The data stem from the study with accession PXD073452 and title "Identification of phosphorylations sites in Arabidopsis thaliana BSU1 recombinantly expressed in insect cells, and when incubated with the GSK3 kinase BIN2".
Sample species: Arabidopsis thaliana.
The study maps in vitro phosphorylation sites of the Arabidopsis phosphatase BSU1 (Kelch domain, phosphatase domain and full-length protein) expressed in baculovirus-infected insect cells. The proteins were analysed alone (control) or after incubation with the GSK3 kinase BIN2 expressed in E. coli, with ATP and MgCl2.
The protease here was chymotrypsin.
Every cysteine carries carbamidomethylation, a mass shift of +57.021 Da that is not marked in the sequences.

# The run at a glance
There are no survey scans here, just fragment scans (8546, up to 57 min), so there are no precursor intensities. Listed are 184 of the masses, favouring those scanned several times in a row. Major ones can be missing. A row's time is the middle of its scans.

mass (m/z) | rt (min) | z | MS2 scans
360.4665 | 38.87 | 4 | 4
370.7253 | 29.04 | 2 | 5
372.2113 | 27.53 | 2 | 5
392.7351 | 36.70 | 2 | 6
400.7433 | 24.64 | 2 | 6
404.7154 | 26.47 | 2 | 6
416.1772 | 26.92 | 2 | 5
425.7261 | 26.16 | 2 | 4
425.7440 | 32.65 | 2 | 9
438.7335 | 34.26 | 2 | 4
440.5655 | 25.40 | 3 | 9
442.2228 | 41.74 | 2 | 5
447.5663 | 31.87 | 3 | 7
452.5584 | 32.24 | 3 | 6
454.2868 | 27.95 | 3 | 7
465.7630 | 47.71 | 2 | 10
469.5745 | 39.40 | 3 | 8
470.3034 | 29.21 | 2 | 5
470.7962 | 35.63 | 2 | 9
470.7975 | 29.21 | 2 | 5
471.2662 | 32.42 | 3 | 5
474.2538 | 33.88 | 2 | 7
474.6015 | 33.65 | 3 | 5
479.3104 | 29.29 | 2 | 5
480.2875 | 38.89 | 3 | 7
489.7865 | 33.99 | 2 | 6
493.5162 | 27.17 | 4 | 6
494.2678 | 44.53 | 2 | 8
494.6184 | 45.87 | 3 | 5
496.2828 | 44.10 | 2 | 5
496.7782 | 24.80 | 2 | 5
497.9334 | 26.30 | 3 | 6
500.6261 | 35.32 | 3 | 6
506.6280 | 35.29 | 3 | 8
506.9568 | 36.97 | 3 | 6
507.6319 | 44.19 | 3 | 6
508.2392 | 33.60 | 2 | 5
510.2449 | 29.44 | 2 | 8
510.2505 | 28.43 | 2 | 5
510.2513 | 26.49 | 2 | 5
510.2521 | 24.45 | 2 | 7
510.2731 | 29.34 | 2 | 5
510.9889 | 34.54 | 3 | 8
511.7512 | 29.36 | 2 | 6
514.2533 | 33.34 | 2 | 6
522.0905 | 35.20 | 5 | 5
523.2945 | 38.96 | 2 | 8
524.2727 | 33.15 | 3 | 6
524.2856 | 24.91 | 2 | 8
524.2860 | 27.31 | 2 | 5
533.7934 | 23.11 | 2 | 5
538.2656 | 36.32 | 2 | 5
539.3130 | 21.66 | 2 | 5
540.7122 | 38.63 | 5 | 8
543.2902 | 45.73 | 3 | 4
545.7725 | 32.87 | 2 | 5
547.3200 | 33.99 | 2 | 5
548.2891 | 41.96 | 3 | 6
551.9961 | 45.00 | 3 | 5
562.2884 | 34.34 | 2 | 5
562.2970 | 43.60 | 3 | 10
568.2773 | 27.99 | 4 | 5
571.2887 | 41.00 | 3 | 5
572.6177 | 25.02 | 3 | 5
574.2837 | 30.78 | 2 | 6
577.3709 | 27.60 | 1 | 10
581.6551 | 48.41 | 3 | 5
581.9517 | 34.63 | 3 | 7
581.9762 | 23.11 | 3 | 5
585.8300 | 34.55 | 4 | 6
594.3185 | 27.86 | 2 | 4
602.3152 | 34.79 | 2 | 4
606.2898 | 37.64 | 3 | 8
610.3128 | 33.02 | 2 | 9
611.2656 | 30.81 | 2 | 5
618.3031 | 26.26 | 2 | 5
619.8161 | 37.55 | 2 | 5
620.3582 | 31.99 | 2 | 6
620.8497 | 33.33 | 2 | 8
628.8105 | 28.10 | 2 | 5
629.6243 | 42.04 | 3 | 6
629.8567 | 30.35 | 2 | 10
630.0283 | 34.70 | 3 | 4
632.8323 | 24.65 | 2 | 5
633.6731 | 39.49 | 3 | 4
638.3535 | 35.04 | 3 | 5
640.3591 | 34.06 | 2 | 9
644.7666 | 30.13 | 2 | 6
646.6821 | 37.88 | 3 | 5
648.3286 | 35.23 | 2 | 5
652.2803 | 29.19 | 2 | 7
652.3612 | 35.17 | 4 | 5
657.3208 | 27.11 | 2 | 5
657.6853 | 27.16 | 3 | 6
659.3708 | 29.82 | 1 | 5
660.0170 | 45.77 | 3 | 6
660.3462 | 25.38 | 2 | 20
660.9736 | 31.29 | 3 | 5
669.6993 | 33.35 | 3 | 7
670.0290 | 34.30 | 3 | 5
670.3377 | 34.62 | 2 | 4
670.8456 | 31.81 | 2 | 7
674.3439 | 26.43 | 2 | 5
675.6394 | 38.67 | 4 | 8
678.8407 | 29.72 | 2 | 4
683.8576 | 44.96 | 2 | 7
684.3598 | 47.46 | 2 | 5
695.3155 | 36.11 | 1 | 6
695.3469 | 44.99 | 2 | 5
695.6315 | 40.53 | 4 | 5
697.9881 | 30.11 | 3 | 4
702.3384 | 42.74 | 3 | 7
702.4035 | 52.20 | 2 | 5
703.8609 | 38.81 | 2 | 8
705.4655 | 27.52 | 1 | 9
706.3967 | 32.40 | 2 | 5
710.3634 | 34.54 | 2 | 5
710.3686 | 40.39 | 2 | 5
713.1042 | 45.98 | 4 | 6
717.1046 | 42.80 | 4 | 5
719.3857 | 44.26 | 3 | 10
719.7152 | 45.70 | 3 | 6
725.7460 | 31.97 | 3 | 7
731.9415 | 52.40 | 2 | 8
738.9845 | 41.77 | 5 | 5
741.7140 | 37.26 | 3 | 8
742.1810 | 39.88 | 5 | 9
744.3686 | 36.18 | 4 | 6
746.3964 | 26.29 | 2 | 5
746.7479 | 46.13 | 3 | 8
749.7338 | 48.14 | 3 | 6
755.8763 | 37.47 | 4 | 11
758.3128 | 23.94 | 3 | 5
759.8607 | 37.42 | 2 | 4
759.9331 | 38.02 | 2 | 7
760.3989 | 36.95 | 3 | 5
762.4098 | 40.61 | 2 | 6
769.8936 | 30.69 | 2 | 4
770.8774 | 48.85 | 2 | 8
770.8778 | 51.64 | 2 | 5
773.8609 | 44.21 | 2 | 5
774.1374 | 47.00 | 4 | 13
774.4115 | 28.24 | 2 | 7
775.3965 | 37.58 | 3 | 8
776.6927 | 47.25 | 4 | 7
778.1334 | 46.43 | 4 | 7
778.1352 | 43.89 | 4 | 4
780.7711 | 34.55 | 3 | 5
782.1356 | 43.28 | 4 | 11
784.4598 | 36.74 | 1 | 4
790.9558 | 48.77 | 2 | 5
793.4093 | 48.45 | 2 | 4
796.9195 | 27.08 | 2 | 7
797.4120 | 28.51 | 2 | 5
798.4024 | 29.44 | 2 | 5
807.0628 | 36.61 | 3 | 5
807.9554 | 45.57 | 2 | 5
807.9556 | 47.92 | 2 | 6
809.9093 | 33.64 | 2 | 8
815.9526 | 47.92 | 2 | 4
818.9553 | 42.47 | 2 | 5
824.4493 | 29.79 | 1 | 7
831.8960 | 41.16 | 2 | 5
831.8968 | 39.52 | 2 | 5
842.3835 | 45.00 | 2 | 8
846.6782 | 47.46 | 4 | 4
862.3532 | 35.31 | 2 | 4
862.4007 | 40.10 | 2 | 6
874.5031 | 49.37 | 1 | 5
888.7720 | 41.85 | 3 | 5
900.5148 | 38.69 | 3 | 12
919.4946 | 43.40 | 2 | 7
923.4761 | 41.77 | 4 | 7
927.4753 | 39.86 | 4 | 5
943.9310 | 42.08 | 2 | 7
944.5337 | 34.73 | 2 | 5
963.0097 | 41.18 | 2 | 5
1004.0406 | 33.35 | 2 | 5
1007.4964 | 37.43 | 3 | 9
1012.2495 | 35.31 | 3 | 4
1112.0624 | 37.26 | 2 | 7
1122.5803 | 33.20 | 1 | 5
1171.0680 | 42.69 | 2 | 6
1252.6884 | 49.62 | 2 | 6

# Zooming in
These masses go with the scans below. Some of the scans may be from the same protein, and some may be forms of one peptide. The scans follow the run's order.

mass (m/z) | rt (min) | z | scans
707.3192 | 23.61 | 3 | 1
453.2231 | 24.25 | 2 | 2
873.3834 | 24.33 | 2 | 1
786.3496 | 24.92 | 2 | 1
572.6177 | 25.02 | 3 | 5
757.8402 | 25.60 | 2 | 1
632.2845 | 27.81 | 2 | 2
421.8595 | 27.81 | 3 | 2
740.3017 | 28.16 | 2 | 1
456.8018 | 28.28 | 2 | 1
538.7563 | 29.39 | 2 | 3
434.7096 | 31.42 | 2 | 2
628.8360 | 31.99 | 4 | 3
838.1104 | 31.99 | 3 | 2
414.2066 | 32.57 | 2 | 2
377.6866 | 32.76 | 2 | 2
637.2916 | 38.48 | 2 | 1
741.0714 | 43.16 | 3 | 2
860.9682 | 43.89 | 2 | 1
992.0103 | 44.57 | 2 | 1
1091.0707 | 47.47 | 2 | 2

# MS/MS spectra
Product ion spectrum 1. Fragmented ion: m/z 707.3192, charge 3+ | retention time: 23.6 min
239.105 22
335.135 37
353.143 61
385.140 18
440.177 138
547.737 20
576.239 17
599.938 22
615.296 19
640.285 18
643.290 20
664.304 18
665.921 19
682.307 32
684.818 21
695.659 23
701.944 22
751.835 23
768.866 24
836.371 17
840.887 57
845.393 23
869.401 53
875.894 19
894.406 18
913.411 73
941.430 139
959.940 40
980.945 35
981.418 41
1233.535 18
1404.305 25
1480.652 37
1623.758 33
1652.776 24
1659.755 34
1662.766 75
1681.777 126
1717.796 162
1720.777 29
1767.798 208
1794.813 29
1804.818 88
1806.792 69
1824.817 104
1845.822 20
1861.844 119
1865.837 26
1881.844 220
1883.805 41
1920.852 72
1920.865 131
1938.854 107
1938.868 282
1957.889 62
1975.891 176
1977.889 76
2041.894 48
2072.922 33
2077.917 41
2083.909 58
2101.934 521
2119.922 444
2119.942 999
Putative IDs:
  GSGGGSGGRYGSGGGSKGGSISGGGY: near certain
Source protein: Keratin, type II cytoskeletal 2 epidermal (KRT2, P35908, Homo sapiens) (or a close relative), a common contaminant
Fragment assignments:
* 239.105 = y2
* 353.143 = y4
* 440.177 = y5
* 640.285 = y7
* 1717.796 = y20
* 1804.818 = y21
* 1861.844 = y22
* 959.940 = y23²⁺
* 1975.891 = y24
* 836.371 = b10
* 547.737 = b14²⁺
* 576.239 = b15²⁺
* 1480.652 = b19
* 840.887 = b21²⁺
* 1767.798 = b22
* 1824.817 = b23
* 1881.844 = b24
* 941.430 = b24²⁺
* 1938.868 = b25
* 335.135 = y4-H2O
* 894.406 = y21-NH3²⁺
* 1957.889 = y24-H2O
* 385.140 = b6-H2O
* 1662.766 = b21-H2O
* 875.894 = b22-NH3²⁺
* 1806.792 = b23-H2O
* 1920.852 = b25-H2O
* 2119.942 = parent

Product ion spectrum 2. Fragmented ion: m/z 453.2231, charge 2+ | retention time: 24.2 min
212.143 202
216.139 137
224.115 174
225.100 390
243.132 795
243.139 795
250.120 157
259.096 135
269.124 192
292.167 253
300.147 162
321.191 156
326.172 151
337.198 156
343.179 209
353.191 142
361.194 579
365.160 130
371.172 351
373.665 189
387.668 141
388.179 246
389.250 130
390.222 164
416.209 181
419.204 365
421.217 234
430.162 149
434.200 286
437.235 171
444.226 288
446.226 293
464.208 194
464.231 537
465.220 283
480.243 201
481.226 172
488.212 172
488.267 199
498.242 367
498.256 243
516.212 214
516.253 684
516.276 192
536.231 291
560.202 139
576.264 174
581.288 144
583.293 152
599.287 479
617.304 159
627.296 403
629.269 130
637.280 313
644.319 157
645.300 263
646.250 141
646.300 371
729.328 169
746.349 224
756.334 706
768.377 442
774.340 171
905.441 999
Putative IDs:
  HSKYEEL: near certain
Source protein: Keratin, type II cytoskeletal 2 epidermal (KRT2, P35908, Homo sapiens) (or a close relative), a common contaminant
Fragment assignments:
* 768.377 = y6
* 225.100 = b2
* 353.191 = b3
* 516.253 = b4
* 645.300 = b5
* 774.340 = b6
* 387.668 = b6²⁺
* 243.132 = y2-H2O
* 498.242 = b4-H2O
* 250.120 = b4-NH3²⁺
* 627.296 = b5-H2O
* 756.334 = b6-H2O
* 617.304 = a5
* 746.349 = a6
* 905.441 = parent

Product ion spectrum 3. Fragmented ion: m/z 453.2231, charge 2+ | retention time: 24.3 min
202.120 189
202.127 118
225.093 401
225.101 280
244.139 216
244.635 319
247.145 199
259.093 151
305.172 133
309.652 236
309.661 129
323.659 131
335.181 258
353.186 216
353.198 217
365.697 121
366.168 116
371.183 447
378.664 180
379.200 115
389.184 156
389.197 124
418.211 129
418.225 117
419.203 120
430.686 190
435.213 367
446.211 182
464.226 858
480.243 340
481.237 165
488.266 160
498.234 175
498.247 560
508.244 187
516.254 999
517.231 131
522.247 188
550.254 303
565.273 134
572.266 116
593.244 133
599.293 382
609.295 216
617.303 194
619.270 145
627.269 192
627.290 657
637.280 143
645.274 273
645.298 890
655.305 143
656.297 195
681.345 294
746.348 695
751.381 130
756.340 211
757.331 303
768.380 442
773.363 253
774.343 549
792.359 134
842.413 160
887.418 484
Same precursor as scan 2 and at about the same time. Shared peaks include that scan's b2, b3, b4, b5, b6 and y6.
Putative IDs:
  HSKYEEL: near certain
Source protein: Keratin, type II cytoskeletal 2 epidermal (KRT2, P35908, Homo sapiens) (or a close relative), a common contaminant
Fragment assignments:
* 681.345 = y5
* 768.380 = y6
* 225.101 = b2
* 353.198 = b3
* 516.254 = b4
* 645.298 = b5
* 774.343 = b6
* 335.181 = b3-H2O
* 498.247 = b4-H2O
* 627.290 = b5-H2O
* 756.340 = b6-H2O
* 378.664 = b6-H2O²⁺
* 488.266 = a4
* 617.303 = a5
* 746.348 = a6
* 379.200 = SKY internal
* 508.244 = SKYE internal
* 550.254 = KYEE internal

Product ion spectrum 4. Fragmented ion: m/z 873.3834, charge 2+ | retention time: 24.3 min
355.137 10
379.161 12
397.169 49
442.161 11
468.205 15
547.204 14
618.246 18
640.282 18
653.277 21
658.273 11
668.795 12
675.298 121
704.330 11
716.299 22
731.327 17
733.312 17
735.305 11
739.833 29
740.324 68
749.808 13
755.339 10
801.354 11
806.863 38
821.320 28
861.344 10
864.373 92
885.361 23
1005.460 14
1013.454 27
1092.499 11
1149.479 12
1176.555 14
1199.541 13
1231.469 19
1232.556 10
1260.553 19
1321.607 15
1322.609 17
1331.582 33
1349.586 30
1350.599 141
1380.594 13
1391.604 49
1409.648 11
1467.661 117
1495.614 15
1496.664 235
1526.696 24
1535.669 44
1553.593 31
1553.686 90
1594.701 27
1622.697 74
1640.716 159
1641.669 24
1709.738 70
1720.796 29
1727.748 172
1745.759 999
Putative IDs:
  GSGGGGSSSVKGSSGEAFGSS: near certain
Source protein: Keratin, type II cytoskeletal 2 epidermal (KRT2, P35908, Homo sapiens) (or a close relative), a common contaminant
Fragment assignments:
* 397.169 = y4
* 468.205 = y5
* 885.361 = y10
* 1013.454 = y11
* 1199.541 = y13
* 801.354 = y19²⁺
* 547.204 = b8
* 733.312 = b10
* 1005.460 = b13
* 1092.499 = b14
* 1349.586 = b17
* 675.298 = b17²⁺
* 1496.664 = b18
* 1553.686 = b19
* 1640.716 = b20
* 379.161 = y4-H2O
* 1526.696 = y18-H2O
* 355.137 = b6-H2O
* 442.161 = b7-H2O
* 1260.553 = b16-H2O
* 1331.582 = b17-H2O
* 739.833 = b18-H2O²⁺
* 740.324 = b18-NH3²⁺
* 1535.669 = b19-H2O
* 1622.697 = b20-H2O
* 864.373 = parent-H2O²⁺
* 1745.759 = parent

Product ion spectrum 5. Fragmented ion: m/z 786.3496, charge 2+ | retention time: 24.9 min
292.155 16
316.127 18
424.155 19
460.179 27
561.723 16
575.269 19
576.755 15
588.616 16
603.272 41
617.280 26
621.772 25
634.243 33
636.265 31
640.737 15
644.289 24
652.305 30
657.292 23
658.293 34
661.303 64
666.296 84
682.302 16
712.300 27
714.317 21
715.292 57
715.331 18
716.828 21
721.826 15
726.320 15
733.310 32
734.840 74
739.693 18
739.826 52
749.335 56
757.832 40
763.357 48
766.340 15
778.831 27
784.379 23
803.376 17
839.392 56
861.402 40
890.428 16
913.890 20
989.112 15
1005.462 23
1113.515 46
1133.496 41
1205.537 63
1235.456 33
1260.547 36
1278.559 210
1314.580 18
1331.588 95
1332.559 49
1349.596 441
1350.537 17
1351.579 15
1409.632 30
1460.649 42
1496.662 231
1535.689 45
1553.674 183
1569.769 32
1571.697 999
Relative to scan 4, this peptide measures about 174.07 Da lighter. The peaks in common include scan 4's b10, b13, b17 and b18. Shifted by that mass, divided by the ion's charge: scan 4's y11 to 839.392 (y9 here), y19²⁺ to 714.317 (y17²⁺ here).
Putative IDs:
  GSGGGGSSSVKGSSGEAFG: near certain
Source protein: Keratin, type II cytoskeletal 2 epidermal (KRT2, P35908, Homo sapiens) (or a close relative), a common contaminant
Fragment assignments:
* 839.392 = y9
* 657.292 = y15²⁺
* 714.317 = y17²⁺
* 757.832 = y18²⁺
* 316.127 = b5
* 460.179 = b7
* 634.243 = b9
* 733.310 = b10
* 861.402 = b11
* 1005.462 = b13
* 575.269 = b15²⁺
* 1278.559 = b16
* 1349.596 = b17
* 1496.662 = b18
* 636.265 = y7-H2O
* 1409.632 = y17-H2O
* 749.335 = y18-NH3²⁺
* 715.292 = b10-H2O
* 1260.547 = b16-H2O
* 1331.588 = b17-H2O
* 1332.559 = b17-NH3
* 666.296 = b17-H2O²⁺
* 739.826 = b18-H2O²⁺
* 1571.697 = parent

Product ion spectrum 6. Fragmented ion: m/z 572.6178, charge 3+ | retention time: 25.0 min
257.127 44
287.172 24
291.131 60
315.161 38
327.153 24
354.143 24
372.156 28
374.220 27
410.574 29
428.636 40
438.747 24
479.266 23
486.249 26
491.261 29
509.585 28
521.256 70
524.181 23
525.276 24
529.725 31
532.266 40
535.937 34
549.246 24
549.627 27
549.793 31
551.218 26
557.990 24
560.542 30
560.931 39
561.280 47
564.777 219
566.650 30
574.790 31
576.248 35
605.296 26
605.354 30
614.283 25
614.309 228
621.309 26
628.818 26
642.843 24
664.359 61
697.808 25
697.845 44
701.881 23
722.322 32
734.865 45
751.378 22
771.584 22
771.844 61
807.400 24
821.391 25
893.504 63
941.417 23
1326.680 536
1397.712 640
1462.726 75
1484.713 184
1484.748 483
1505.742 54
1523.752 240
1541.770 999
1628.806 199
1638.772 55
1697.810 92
Putative IDs:
  SSGSAVVSGGSRRSTSSF: very likely
Source protein: Keratin, type II cytoskeletal 2 epidermal (KRT2, P35908, Homo sapiens) (or a close relative), a common contaminant
Fragment assignments:
* 521.256 = y10²⁺
* 564.777 = y11²⁺
* 614.309 = y12²⁺
* 1326.680 = y13
* 1397.712 = y14
* 1484.748 = y15
* 1541.770 = y16
* 1628.806 = y17
* 1523.752 = y16-H2O
* 372.156 = b5-H2O

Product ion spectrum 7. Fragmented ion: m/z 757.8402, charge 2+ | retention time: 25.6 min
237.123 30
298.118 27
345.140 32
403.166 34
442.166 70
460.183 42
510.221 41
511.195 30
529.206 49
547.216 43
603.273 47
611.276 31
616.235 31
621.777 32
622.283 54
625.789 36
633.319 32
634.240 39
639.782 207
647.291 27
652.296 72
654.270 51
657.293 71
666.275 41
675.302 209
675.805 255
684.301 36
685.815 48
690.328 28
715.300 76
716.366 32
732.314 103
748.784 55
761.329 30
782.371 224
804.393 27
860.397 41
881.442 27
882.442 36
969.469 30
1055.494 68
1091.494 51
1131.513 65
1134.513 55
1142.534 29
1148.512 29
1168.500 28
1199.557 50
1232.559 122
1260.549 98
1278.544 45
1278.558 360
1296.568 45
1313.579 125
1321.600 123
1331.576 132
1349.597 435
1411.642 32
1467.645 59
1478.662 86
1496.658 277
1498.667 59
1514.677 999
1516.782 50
Relative to scan 5, the neutral mass is about 57.02 Da lighter. Recurring here: that scan's b7, b9, b16 and b17. Shifted by that mass, divided by the ion's charge: that scan's y9 to 782.371 (y8 here), y17²⁺ to 685.815 (y16²⁺ here).
Putative IDs:
  GSGGGGSSSVKGSSGEAF: near certain
Source protein: Keratin, type II cytoskeletal 2 epidermal (KRT2, P35908, Homo sapiens) (or a close relative), a common contaminant
Fragment assignments:
* 237.123 = y2
* 510.221 = y5
* 654.270 = y7
* 782.371 = y8
* 881.442 = y9
* 1055.494 = y11
* 1142.534 = y12
* 1199.557 = y13
* 1313.579 = y15
* 657.293 = y15²⁺
* 685.815 = y16²⁺
* 460.183 = b7
* 547.216 = b8
* 634.240 = b9
* 1278.558 = b16
* 639.782 = b16²⁺
* 1349.597 = b17
* 675.302 = b17²⁺
* 1296.568 = y15-NH3
* 298.118 = b5-H2O
* 442.166 = b7-H2O
* 529.206 = b8-H2O
* 616.235 = b9-H2O
* 715.300 = b10-H2O
* 1131.513 = b15-H2O
* 1260.549 = b16-H2O
* 1331.576 = b17-H2O
* 1321.600 = a17
* 1514.677 = parent
* 345.140 = SGEA internal
* 675.805 = b17²⁺ M+1

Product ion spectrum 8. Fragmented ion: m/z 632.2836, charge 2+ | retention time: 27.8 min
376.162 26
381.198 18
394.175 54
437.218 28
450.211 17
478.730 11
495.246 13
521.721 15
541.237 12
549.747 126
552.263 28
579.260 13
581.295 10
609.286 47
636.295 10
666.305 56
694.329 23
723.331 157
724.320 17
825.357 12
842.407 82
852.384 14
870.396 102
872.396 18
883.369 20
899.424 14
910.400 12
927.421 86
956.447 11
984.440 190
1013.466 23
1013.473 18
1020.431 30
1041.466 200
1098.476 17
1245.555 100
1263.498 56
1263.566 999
Putative IDs:
  SRHGGGGGGFGGGGF: near certain
Source protein: Keratin, type II cytoskeletal 2 epidermal (KRT2, P35908, Homo sapiens) (or a close relative), a common contaminant
Fragment assignments:
* 394.175 = y5
* 541.237 = y6
* 883.369 = y12
* 1020.431 = y13
* 381.198 = b3
* 495.246 = b5
* 552.263 = b6
* 609.286 = b7
* 666.305 = b8
* 723.331 = b9
* 870.396 = b10
* 927.421 = b11
* 984.440 = b12
* 1041.466 = b13
* 1098.476 = b14
* 549.747 = b14²⁺
* 852.384 = b10-H2O
* 910.400 = b11-NH3
* 842.407 = a10
* 899.424 = a11
* 956.447 = a12
* 1013.466 = a13
* 1263.566 = parent

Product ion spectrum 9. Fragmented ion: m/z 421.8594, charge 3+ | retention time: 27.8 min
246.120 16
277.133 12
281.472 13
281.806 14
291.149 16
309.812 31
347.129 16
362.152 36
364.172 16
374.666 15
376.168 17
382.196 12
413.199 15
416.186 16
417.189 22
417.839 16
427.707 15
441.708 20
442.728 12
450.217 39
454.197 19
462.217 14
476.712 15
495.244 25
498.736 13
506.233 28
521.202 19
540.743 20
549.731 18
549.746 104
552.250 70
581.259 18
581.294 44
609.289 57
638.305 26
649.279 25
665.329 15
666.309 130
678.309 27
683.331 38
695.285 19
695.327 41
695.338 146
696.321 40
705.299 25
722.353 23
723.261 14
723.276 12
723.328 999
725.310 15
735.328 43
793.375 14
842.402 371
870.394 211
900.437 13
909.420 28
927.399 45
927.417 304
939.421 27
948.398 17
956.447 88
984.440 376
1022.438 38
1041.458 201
The same neutral mass as scan 8, in a different charge state and at about the same time. Recurring here: that scan's b7, b8, b9, b10, b11, b12, b13 and b14²⁺.
Putative IDs:
  SRHGGGGGGFGGGGF: near certain
Source protein: Keratin, type II cytoskeletal 2 epidermal (KRT2, P35908, Homo sapiens) (or a close relative), a common contaminant
Fragment assignments:
* 495.244 = b5
* 609.289 = b7
* 666.309 = b8
* 723.328 = b9
* 870.394 = b10
* 927.417 = b11
* 984.440 = b12
* 1041.458 = b13
* 549.746 = b14²⁺
* 364.172 = b3-NH3
* 649.279 = b8-NH3
* 909.420 = b11-H2O
* 540.743 = b14-H2O²⁺
* 581.294 = a7
* 695.338 = a9
* 842.402 = a10
* 956.447 = a12
* 416.186 = parent-NH3³⁺

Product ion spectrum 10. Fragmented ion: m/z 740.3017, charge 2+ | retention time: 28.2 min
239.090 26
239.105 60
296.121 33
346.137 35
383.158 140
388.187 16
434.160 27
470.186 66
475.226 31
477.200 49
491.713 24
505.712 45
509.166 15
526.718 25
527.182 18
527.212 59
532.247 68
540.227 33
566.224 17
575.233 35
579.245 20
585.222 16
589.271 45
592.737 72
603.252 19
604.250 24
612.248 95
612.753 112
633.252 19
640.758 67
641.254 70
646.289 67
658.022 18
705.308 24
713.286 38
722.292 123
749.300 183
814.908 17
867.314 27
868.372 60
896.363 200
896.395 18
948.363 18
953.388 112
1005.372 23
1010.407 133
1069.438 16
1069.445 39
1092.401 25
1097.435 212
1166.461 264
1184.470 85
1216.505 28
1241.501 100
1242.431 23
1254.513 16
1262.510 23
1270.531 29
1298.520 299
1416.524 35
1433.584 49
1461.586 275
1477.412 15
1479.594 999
Putative IDs:
  SGNM[Oxidation]FTGNQGSSNY: likely
Source protein: RNA-directed DNA polymerase (AXX17_At3g35370, A0A178VPB6), if the peptide is right
Fragment assignments:
* 296.121 = y2
* 383.158 = y3
* 470.186 = y4
* 527.212 = y5
* 953.388 = b9
* 1010.407 = b10
* 1097.435 = b11
* 1184.470 = b12
* 1298.520 = b13
* 1166.461 = b12-H2O
* 1069.445 = a11
* 1479.594 = parent
* 346.137 = GSSN internal

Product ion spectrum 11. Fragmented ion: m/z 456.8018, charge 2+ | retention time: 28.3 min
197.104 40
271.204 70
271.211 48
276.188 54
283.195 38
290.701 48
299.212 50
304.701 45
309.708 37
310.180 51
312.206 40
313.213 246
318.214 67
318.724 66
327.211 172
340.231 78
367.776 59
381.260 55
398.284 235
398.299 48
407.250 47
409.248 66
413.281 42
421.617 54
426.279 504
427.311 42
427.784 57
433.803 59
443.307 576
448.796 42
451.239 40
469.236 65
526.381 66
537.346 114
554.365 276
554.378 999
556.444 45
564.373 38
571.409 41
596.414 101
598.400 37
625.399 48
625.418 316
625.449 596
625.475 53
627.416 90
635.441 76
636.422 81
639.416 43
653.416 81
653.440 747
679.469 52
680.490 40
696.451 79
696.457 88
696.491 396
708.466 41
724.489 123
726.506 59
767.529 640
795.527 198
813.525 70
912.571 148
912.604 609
Putative IDs: not identified

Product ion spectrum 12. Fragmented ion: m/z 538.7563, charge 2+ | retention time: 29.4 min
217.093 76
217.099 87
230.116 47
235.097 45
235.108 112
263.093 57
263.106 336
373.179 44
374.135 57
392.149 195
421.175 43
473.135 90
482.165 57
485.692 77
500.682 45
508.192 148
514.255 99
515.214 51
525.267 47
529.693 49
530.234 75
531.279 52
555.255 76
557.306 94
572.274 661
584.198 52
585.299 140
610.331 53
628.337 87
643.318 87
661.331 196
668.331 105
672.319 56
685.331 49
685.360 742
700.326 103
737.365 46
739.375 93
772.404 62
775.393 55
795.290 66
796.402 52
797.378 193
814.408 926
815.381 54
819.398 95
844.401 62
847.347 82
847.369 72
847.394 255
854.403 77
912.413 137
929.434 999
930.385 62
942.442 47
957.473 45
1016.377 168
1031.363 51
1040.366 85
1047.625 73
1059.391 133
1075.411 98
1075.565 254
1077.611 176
Putative IDs:
  FDELRDPNA: near certain
Source protein: Shaggy-related protein kinase gamma (ASK3, P43289) (or a close relative)
Fragment assignments:
* 572.274 = y5
* 685.360 = y6
* 814.408 = y7
* 929.434 = y8
* 263.106 = b2
* 392.149 = b3
* 661.331 = b5
* 555.255 = y5-NH3
* 668.331 = y6-NH3
* 796.402 = y7-H2O
* 797.378 = y7-NH3
* 912.413 = y8-NH3
* 374.135 = b3-H2O
* 643.318 = b5-H2O
* 235.108 = a2
* 530.234 = parent-NH3²⁺

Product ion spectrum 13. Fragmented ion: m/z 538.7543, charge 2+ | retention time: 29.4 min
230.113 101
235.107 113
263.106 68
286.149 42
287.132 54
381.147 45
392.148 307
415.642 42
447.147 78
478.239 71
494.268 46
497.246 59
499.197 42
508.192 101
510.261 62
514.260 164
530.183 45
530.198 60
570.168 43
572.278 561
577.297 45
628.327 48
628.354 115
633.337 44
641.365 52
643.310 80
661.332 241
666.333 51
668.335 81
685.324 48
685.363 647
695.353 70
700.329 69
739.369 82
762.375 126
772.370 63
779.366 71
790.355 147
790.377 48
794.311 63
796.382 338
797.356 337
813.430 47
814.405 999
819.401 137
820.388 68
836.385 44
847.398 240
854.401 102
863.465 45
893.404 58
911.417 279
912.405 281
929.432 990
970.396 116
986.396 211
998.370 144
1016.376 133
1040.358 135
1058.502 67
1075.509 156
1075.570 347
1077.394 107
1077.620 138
The same precursor as scan 12 and at about the same time. Shared peaks include scan 12's b2, b3, b5, y5, y6, y7 and y8.
Putative IDs:
  FDELRDPNA: near certain
Source protein: Shaggy-related protein kinase gamma (ASK3, P43289) (or a close relative)
Fragment assignments:
* 572.278 = y5
* 685.363 = y6
* 814.405 = y7
* 929.432 = y8
* 263.106 = b2
* 392.148 = b3
* 661.332 = b5
* 668.335 = y6-NH3
* 911.417 = y8-H2O
* 912.405 = y8-NH3
* 235.107 = a2
* 633.337 = a5
* 514.260 = DELR internal

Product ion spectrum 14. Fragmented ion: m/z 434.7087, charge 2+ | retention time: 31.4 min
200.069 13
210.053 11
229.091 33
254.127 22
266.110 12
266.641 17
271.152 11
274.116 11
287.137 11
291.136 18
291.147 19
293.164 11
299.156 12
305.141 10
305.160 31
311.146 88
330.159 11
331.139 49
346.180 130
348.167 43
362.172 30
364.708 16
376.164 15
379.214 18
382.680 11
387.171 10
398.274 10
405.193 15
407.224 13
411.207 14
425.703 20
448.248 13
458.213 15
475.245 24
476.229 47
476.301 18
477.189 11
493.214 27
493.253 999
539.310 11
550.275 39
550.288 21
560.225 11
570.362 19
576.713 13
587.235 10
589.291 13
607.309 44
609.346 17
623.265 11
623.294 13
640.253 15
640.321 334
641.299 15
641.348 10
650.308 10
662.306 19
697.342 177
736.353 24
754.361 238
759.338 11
Putative IDs:
  GGGGFGGGRF: near certain
Source protein: Keratin, type II cytoskeletal 2 epidermal (KRT2, P35908, Homo sapiens) (or a close relative), a common contaminant
Fragment assignments:
* 379.214 = y3
* 493.253 = y5
* 640.321 = y6
* 697.342 = y7
* 754.361 = y8
* 229.091 = b4
* 376.164 = b5
* 305.160 = y2-NH3
* 476.229 = y5-NH3
* 623.294 = y6-NH3
* 348.167 = a5
* 425.703 = parent-H2O²⁺
* 271.152 = GGR internal

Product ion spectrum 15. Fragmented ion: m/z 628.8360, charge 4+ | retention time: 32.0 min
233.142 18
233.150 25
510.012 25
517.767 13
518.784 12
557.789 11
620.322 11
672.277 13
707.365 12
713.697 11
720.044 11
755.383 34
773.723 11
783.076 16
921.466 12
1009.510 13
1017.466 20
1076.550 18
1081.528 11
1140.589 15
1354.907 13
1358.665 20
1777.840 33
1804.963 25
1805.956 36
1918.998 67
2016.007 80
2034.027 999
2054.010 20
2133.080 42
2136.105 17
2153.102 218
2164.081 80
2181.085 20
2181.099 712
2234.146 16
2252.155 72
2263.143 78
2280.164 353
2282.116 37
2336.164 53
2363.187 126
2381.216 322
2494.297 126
Putative IDs:
  KKKYEDEINKRTAAENDFVTL: very likely
Source protein: Keratin, type II cytoskeletal 2 epidermal (KRT2, P35908, Homo sapiens) (or a close relative), a common contaminant
Fragment assignments:
* 233.150 = y2
* 921.466 = b7
* 1804.963 = b15
* 1918.998 = b16
* 2034.027 = b17
* 2181.099 = b18
* 2280.164 = b19
* 1140.589 = b19²⁺
* 2381.216 = b20
* 2016.007 = b17-H2O
* 2164.081 = b18-NH3
* 2263.143 = b19-NH3
* 2363.187 = b20-H2O
* 2153.102 = a18
* 1805.956 = b15 M+1

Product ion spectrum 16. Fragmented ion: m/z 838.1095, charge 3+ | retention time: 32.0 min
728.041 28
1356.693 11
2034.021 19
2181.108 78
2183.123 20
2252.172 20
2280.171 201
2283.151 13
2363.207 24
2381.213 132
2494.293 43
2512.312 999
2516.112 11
Same neutral mass as scan 15, at another charge and at about the same time. Recurring here: that scan's b17, b18, b19 and b20.
Putative IDs:
  KKKYEDEINKRTAAENDFVTL: toss-up
Source protein: Keratin, type II cytoskeletal 2 epidermal (KRT2, P35908, Homo sapiens) (or a close relative), a common contaminant, if the peptide is right
Fragment assignments:
* 2034.021 = b17
* 2181.108 = b18
* 2280.171 = b19
* 2381.213 = b20
* 2363.207 = b20-H2O
* 2252.172 = a19
* 2512.312 = parent

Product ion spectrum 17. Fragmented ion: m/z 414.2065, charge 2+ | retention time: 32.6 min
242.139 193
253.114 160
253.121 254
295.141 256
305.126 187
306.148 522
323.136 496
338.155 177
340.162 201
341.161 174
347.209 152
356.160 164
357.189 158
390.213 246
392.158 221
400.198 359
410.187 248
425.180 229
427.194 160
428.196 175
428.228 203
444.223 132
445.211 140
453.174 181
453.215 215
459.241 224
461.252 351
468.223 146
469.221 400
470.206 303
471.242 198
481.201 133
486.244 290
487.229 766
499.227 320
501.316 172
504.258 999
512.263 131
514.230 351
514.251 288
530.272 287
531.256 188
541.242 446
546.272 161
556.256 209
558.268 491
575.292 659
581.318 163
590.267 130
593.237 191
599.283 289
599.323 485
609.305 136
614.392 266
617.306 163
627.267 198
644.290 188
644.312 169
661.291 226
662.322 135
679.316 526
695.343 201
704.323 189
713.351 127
Putative IDs:
  NNKFASF: very likely
Source protein: Keratin, type II cytoskeletal 2 epidermal (KRT2, P35908, Homo sapiens) (or a close relative), a common contaminant
Fragment assignments:
* 253.121 = y2
* 599.323 = y5
* 713.351 = y6
* 357.189 = b3
* 504.258 = b4
* 575.292 = b5
* 662.322 = b6
* 306.148 = y3-H2O
* 453.215 = y4-H2O
* 581.318 = y5-H2O
* 695.343 = y6-H2O
* 340.162 = b3-NH3
* 486.244 = b4-H2O
* 487.229 = b4-NH3
* 558.268 = b5-NH3
* 644.312 = b6-H2O
* 347.209 = KFA internal
* 390.213 = NKF internal
* 461.252 = NKFA internal

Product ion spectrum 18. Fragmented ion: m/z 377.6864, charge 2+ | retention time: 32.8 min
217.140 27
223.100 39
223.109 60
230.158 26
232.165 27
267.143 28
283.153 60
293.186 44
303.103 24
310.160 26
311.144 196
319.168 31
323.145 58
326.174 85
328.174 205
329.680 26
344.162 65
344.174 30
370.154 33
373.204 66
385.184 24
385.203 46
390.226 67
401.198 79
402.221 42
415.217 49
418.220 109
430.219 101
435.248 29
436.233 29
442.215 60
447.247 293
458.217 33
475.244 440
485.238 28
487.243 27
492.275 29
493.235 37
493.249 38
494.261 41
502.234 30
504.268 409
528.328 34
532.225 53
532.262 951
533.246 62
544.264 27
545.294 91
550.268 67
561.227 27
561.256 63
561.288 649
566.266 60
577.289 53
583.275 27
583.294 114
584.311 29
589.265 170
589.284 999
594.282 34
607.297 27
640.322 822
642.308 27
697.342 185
Putative IDs:
  GGGRFGGF: near certain
Source protein: Keratin, type II cytoskeletal 2 epidermal (KRT2, P35908, Homo sapiens) (or a close relative), a common contaminant
Fragment assignments:
* 223.109 = y2
* 583.294 = y5
* 640.322 = y6
* 697.342 = y7
* 328.174 = b4
* 475.244 = b5
* 532.262 = b6
* 589.284 = b7
* 566.266 = y5-NH3
* 310.160 = b4-H2O
* 311.144 = b4-NH3
* 458.217 = b5-NH3
* 447.247 = a5
* 504.268 = a6
* 561.288 = a7
* 418.220 = GGRF internal

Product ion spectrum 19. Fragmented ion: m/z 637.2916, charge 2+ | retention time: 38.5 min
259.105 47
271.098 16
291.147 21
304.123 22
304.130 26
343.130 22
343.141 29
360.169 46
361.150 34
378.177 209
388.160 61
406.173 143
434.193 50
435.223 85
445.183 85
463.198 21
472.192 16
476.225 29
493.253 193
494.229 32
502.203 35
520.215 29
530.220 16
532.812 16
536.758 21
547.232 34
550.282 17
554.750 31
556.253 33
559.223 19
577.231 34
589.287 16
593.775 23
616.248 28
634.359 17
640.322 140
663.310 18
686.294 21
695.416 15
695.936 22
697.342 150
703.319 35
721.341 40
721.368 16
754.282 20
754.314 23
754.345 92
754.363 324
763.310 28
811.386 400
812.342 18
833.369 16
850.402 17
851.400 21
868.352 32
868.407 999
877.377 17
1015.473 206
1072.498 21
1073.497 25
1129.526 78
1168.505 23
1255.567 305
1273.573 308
Relative to scan 14, this peptide measures about 405.17 Da heavier. Shared peaks include that scan's y5, y6, y7 and y8.
Putative IDs:
  SGGGFGGGGFGGGRF: near certain
Source protein: Keratin, type II cytoskeletal 2 epidermal (KRT2, P35908, Homo sapiens) (or a close relative), a common contaminant
Fragment assignments:
* 493.253 = y5
* 640.322 = y6
* 697.342 = y7
* 754.363 = y8
* 811.386 = y9
* 868.407 = y10
* 1015.473 = y11
* 1072.498 = y12
* 536.758 = y12²⁺
* 1129.526 = y13
* 593.775 = y14²⁺
* 259.105 = b4
* 406.173 = b5
* 463.198 = b6
* 520.215 = b7
* 577.231 = b8
* 554.750 = b14²⁺
* 476.225 = y5-NH3
* 388.160 = b5-H2O
* 445.183 = b6-H2O
* 502.203 = b7-H2O
* 559.223 = b8-H2O
* 616.248 = b9-H2O
* 763.310 = b10-H2O
* 378.177 = a5
* 1273.573 = parent
* 1073.497 = y12 M+1

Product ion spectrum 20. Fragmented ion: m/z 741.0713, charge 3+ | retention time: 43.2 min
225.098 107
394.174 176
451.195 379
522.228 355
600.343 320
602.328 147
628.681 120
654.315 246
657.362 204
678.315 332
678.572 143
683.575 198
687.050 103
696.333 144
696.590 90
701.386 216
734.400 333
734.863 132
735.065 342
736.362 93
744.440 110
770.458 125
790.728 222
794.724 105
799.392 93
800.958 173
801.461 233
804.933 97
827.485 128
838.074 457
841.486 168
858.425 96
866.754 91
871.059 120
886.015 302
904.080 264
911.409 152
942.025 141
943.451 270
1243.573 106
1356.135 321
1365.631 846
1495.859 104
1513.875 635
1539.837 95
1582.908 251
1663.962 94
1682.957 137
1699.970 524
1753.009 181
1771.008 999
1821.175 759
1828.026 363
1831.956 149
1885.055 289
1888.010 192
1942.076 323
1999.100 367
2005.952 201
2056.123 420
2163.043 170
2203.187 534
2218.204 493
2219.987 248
Putative IDs:
  GSRSLVGLGGTKSISISVAGGGGGF: near certain
Source protein: Keratin, type II cytoskeletal 2 epidermal (KRT2, P35908, Homo sapiens) (or a close relative), a common contaminant
Fragment assignments:
* 394.174 = y5
* 451.195 = y6
* 522.228 = y7
* 600.343 = b6
* 657.362 = b7
* 770.458 = b8
* 827.485 = b9
* 1513.875 = b16
* 800.958 = b17²⁺
* 1699.970 = b18
* 1771.008 = b19
* 886.015 = b19²⁺
* 1828.026 = b20
* 1885.055 = b21
* 1942.076 = b22
* 1999.100 = b23
* 2056.123 = b24
* 1495.859 = b16-H2O
* 1582.908 = b17-H2O
* 1682.957 = b18-NH3
* 841.486 = b18-H2O²⁺
* 1753.009 = b19-H2O
* 735.065 = parent-H2O³⁺
* 801.461 = b17²⁺ M+1

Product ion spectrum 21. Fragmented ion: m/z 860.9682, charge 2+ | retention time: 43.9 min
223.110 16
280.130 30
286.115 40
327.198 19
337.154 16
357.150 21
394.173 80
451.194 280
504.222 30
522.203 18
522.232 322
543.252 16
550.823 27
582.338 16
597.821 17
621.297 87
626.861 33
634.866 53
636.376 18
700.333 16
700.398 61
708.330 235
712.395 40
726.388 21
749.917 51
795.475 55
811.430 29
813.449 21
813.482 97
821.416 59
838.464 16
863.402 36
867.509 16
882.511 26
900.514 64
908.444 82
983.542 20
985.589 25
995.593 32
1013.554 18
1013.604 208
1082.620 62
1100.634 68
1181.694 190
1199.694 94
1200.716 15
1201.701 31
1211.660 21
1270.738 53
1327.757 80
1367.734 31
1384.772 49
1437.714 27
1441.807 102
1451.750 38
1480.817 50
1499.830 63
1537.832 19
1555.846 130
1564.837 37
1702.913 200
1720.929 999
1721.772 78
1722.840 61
Relative to scan 20, this peptide measures about 500.27 Da lighter. Shared peaks include scan 20's y5, y6 and y7. Shifted by that mass, divided by the ion's charge: that scan's b16 to 1013.604 (b11 here), b17²⁺ to 550.823 (b12²⁺ here), b18 to 1199.694 (b13 here), b19 to 1270.738 (b14 here), b20 to 1327.757 (b15 here).
Putative IDs:
  VGLGGTKSISISVAGGGGGF: near certain
Source protein: Keratin, type II cytoskeletal 2 epidermal (KRT2, P35908, Homo sapiens) (or a close relative), a common contaminant
Fragment assignments:
* 223.110 = y2
* 280.130 = y3
* 337.154 = y4
* 394.173 = y5
* 451.194 = y6
* 522.232 = y7
* 621.297 = y8
* 708.330 = y9
* 821.416 = y10
* 908.444 = y11
* 1451.750 = y17
* 726.388 = y17²⁺
* 1564.837 = y18
* 811.430 = y19²⁺
* 327.198 = b4
* 700.398 = b8
* 813.482 = b9
* 900.514 = b10
* 1013.604 = b11
* 1100.634 = b12
* 550.823 = b12²⁺
* 1199.694 = b13
* 1270.738 = b14
* 1327.757 = b15
* 1384.772 = b16
* 1441.807 = b17
* 749.917 = b18²⁺
* 1555.846 = b19
* 795.475 = b9-H2O
* 882.511 = b10-H2O
* 995.593 = b11-H2O
* 1082.620 = b12-H2O
* 1181.694 = b13-H2O
* 626.861 = b14-H2O²⁺
* 1367.734 = b16-NH3
* 712.395 = b17-H2O²⁺
* 1480.817 = b18-H2O
* 1537.832 = b19-H2O
* 1720.929 = parent

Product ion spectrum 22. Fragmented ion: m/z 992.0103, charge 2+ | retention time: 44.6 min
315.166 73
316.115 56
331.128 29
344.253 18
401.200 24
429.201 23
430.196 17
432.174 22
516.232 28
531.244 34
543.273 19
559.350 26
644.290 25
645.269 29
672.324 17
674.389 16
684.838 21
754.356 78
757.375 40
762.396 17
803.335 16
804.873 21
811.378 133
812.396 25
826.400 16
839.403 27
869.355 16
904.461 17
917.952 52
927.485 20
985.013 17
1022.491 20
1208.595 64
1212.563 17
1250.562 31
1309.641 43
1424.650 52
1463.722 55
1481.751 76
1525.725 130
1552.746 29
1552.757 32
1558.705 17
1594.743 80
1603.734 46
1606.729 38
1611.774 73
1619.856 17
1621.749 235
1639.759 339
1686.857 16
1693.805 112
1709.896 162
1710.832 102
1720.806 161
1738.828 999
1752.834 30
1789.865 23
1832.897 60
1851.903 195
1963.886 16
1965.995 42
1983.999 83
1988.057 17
Putative IDs:
  DAEISQIHQSVTDTNVIL: near certain
Source protein: Keratin, type II cytoskeletal 2 epidermal (KRT2, P35908, Homo sapiens) (or a close relative), a common contaminant
Fragment assignments:
* 344.253 = y3
* 559.350 = y5
* 316.115 = b3
* 429.201 = b4
* 516.232 = b5
* 644.290 = b6
* 757.375 = b7
* 1022.491 = b9
* 1208.595 = b11
* 1309.641 = b12
* 1525.725 = b14
* 1639.759 = b15
* 1738.828 = b16
* 1851.903 = b17
* 754.356 = b14-H2O²⁺
* 1621.749 = b15-H2O
* 811.378 = b15-H2O²⁺
* 1720.806 = b16-H2O
* 917.952 = b17-NH3²⁺
* 1611.774 = a15
* 1710.832 = a16
* 315.166 = QSV internal
* 331.128 = DTN internal
* 430.196 = DTNV internal
* 432.174 = TDTN internal

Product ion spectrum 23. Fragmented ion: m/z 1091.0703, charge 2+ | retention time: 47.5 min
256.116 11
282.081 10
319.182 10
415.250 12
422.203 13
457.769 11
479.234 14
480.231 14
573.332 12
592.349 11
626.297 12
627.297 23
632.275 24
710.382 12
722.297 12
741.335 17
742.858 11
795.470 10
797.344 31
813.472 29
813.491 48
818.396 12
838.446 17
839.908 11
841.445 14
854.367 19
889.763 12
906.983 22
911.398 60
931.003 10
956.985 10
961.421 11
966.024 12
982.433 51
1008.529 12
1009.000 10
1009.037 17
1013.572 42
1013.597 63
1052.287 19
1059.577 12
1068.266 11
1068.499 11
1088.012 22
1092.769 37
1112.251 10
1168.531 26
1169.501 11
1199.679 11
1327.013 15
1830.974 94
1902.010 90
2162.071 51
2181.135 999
Relative to scan 21, the neutral mass is about 460.20 Da heavier. Recurring here: scan 21's b9, b11 and b13. Shifted by that mass: that scan's b17 to 1902.010 (b23 here), y4 to 797.344 (y10 here), y5 to 854.367 (y11 here), y6 to 911.398 (y12 here), y7 to 982.433 (y13 here).
Putative IDs:
  VGLGGTKSISISVAGGGGGFGAAGGF: very likely
Source protein: Keratin, type II cytoskeletal 2 epidermal (KRT2, P35908, Homo sapiens) (or a close relative), a common contaminant
Fragment assignments:
* 422.203 = y5
* 479.234 = y6
* 626.297 = y7
* 797.344 = y10
* 854.367 = y11
* 911.398 = y12
* 982.433 = y13
* 1168.531 = y15
* 813.491 = b9
* 1013.597 = b11
* 1199.679 = b13
* 1830.974 = b22
* 1902.010 = b23
* 1008.529 = b25²⁺
* 795.470 = b9-H2O
* 906.983 = b22-H2O²⁺
* 2181.135 = parent
* 1009.037 = b25²⁺ M+1

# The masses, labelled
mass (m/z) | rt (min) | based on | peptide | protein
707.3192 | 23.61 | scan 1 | GSGGGSGGRYGSGGGSKGGSISGGGY | KRT2 of Homo sapiens (or a close relative), a contaminant
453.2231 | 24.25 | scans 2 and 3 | HSKYEEL | KRT2 of Homo sapiens (or a close relative), a contaminant
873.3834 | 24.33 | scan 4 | GSGGGGSSSVKGSSGEAFGSS | KRT2 of Homo sapiens (or a close relative), a contaminant
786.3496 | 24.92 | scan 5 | GSGGGGSSSVKGSSGEAFG | KRT2 of Homo sapiens (or a close relative), a contaminant
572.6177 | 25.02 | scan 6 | SSGSAVVSGGSRRSTSSF | KRT2 of Homo sapiens (or a close relative), a contaminant
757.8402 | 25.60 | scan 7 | GSGGGGSSSVKGSSGEAF | KRT2 of Homo sapiens (or a close relative), a contaminant
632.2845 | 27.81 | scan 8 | SRHGGGGGGFGGGGF | KRT2 of Homo sapiens (or a close relative), a contaminant
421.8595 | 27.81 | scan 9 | SRHGGGGGGFGGGGF | KRT2 of Homo sapiens (or a close relative), a contaminant
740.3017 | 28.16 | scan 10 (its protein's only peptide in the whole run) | SGNM[Oxidation]FTGNQGSSNY (uncertain) | RNA-directed DNA polymerase (A0A178VPB6), if the peptide is right (rests on one peptide)
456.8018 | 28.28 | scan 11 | unknown | -
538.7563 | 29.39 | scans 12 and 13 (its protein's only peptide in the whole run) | FDELRDPNA | ASK3 (or a close relative) (rests on one peptide)
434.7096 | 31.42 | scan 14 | GGGGFGGGRF | KRT2 of Homo sapiens (or a close relative), a contaminant
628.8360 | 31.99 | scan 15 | KKKYEDEINKRTAAENDFVTL | KRT2 of Homo sapiens (or a close relative), a contaminant
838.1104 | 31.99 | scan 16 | KKKYEDEINKRTAAENDFVTL (uncertain) | KRT2 of Homo sapiens (or a close relative), a contaminant, if the peptide is right
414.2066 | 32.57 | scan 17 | NNKFASF | KRT2 of Homo sapiens (or a close relative), a contaminant
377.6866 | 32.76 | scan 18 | GGGRFGGF | KRT2 of Homo sapiens (or a close relative), a contaminant
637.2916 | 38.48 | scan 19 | SGGGFGGGGFGGGRF | KRT2 of Homo sapiens (or a close relative), a contaminant
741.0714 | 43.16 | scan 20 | GSRSLVGLGGTKSISISVAGGGGGF | KRT2 of Homo sapiens (or a close relative), a contaminant
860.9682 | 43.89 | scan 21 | VGLGGTKSISISVAGGGGGF | KRT2 of Homo sapiens (or a close relative), a contaminant
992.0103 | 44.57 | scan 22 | DAEISQIHQSVTDTNVIL | KRT2 of Homo sapiens (or a close relative), a contaminant
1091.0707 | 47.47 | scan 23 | VGLGGTKSISISVAGGGGGFGAAGGF | KRT2 of Homo sapiens (or a close relative), a contaminant

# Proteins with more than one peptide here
- Scans 1, 2, 3, 4, 5, 6, 7, 8, 9, 14, 15, 17, 18, 19, 20, 21, 22 and 23: 16 peptides of Keratin, type II cytoskeletal 2 epidermal (KRT2, P35908, Homo sapiens), a common contaminant. These scans cover residues 23-40, 44-89, 109-126, 186-192, 265-285, 318-335, 372-378, 564-589 and 613-633 of its 639 residues. Scan 16 may belong here too.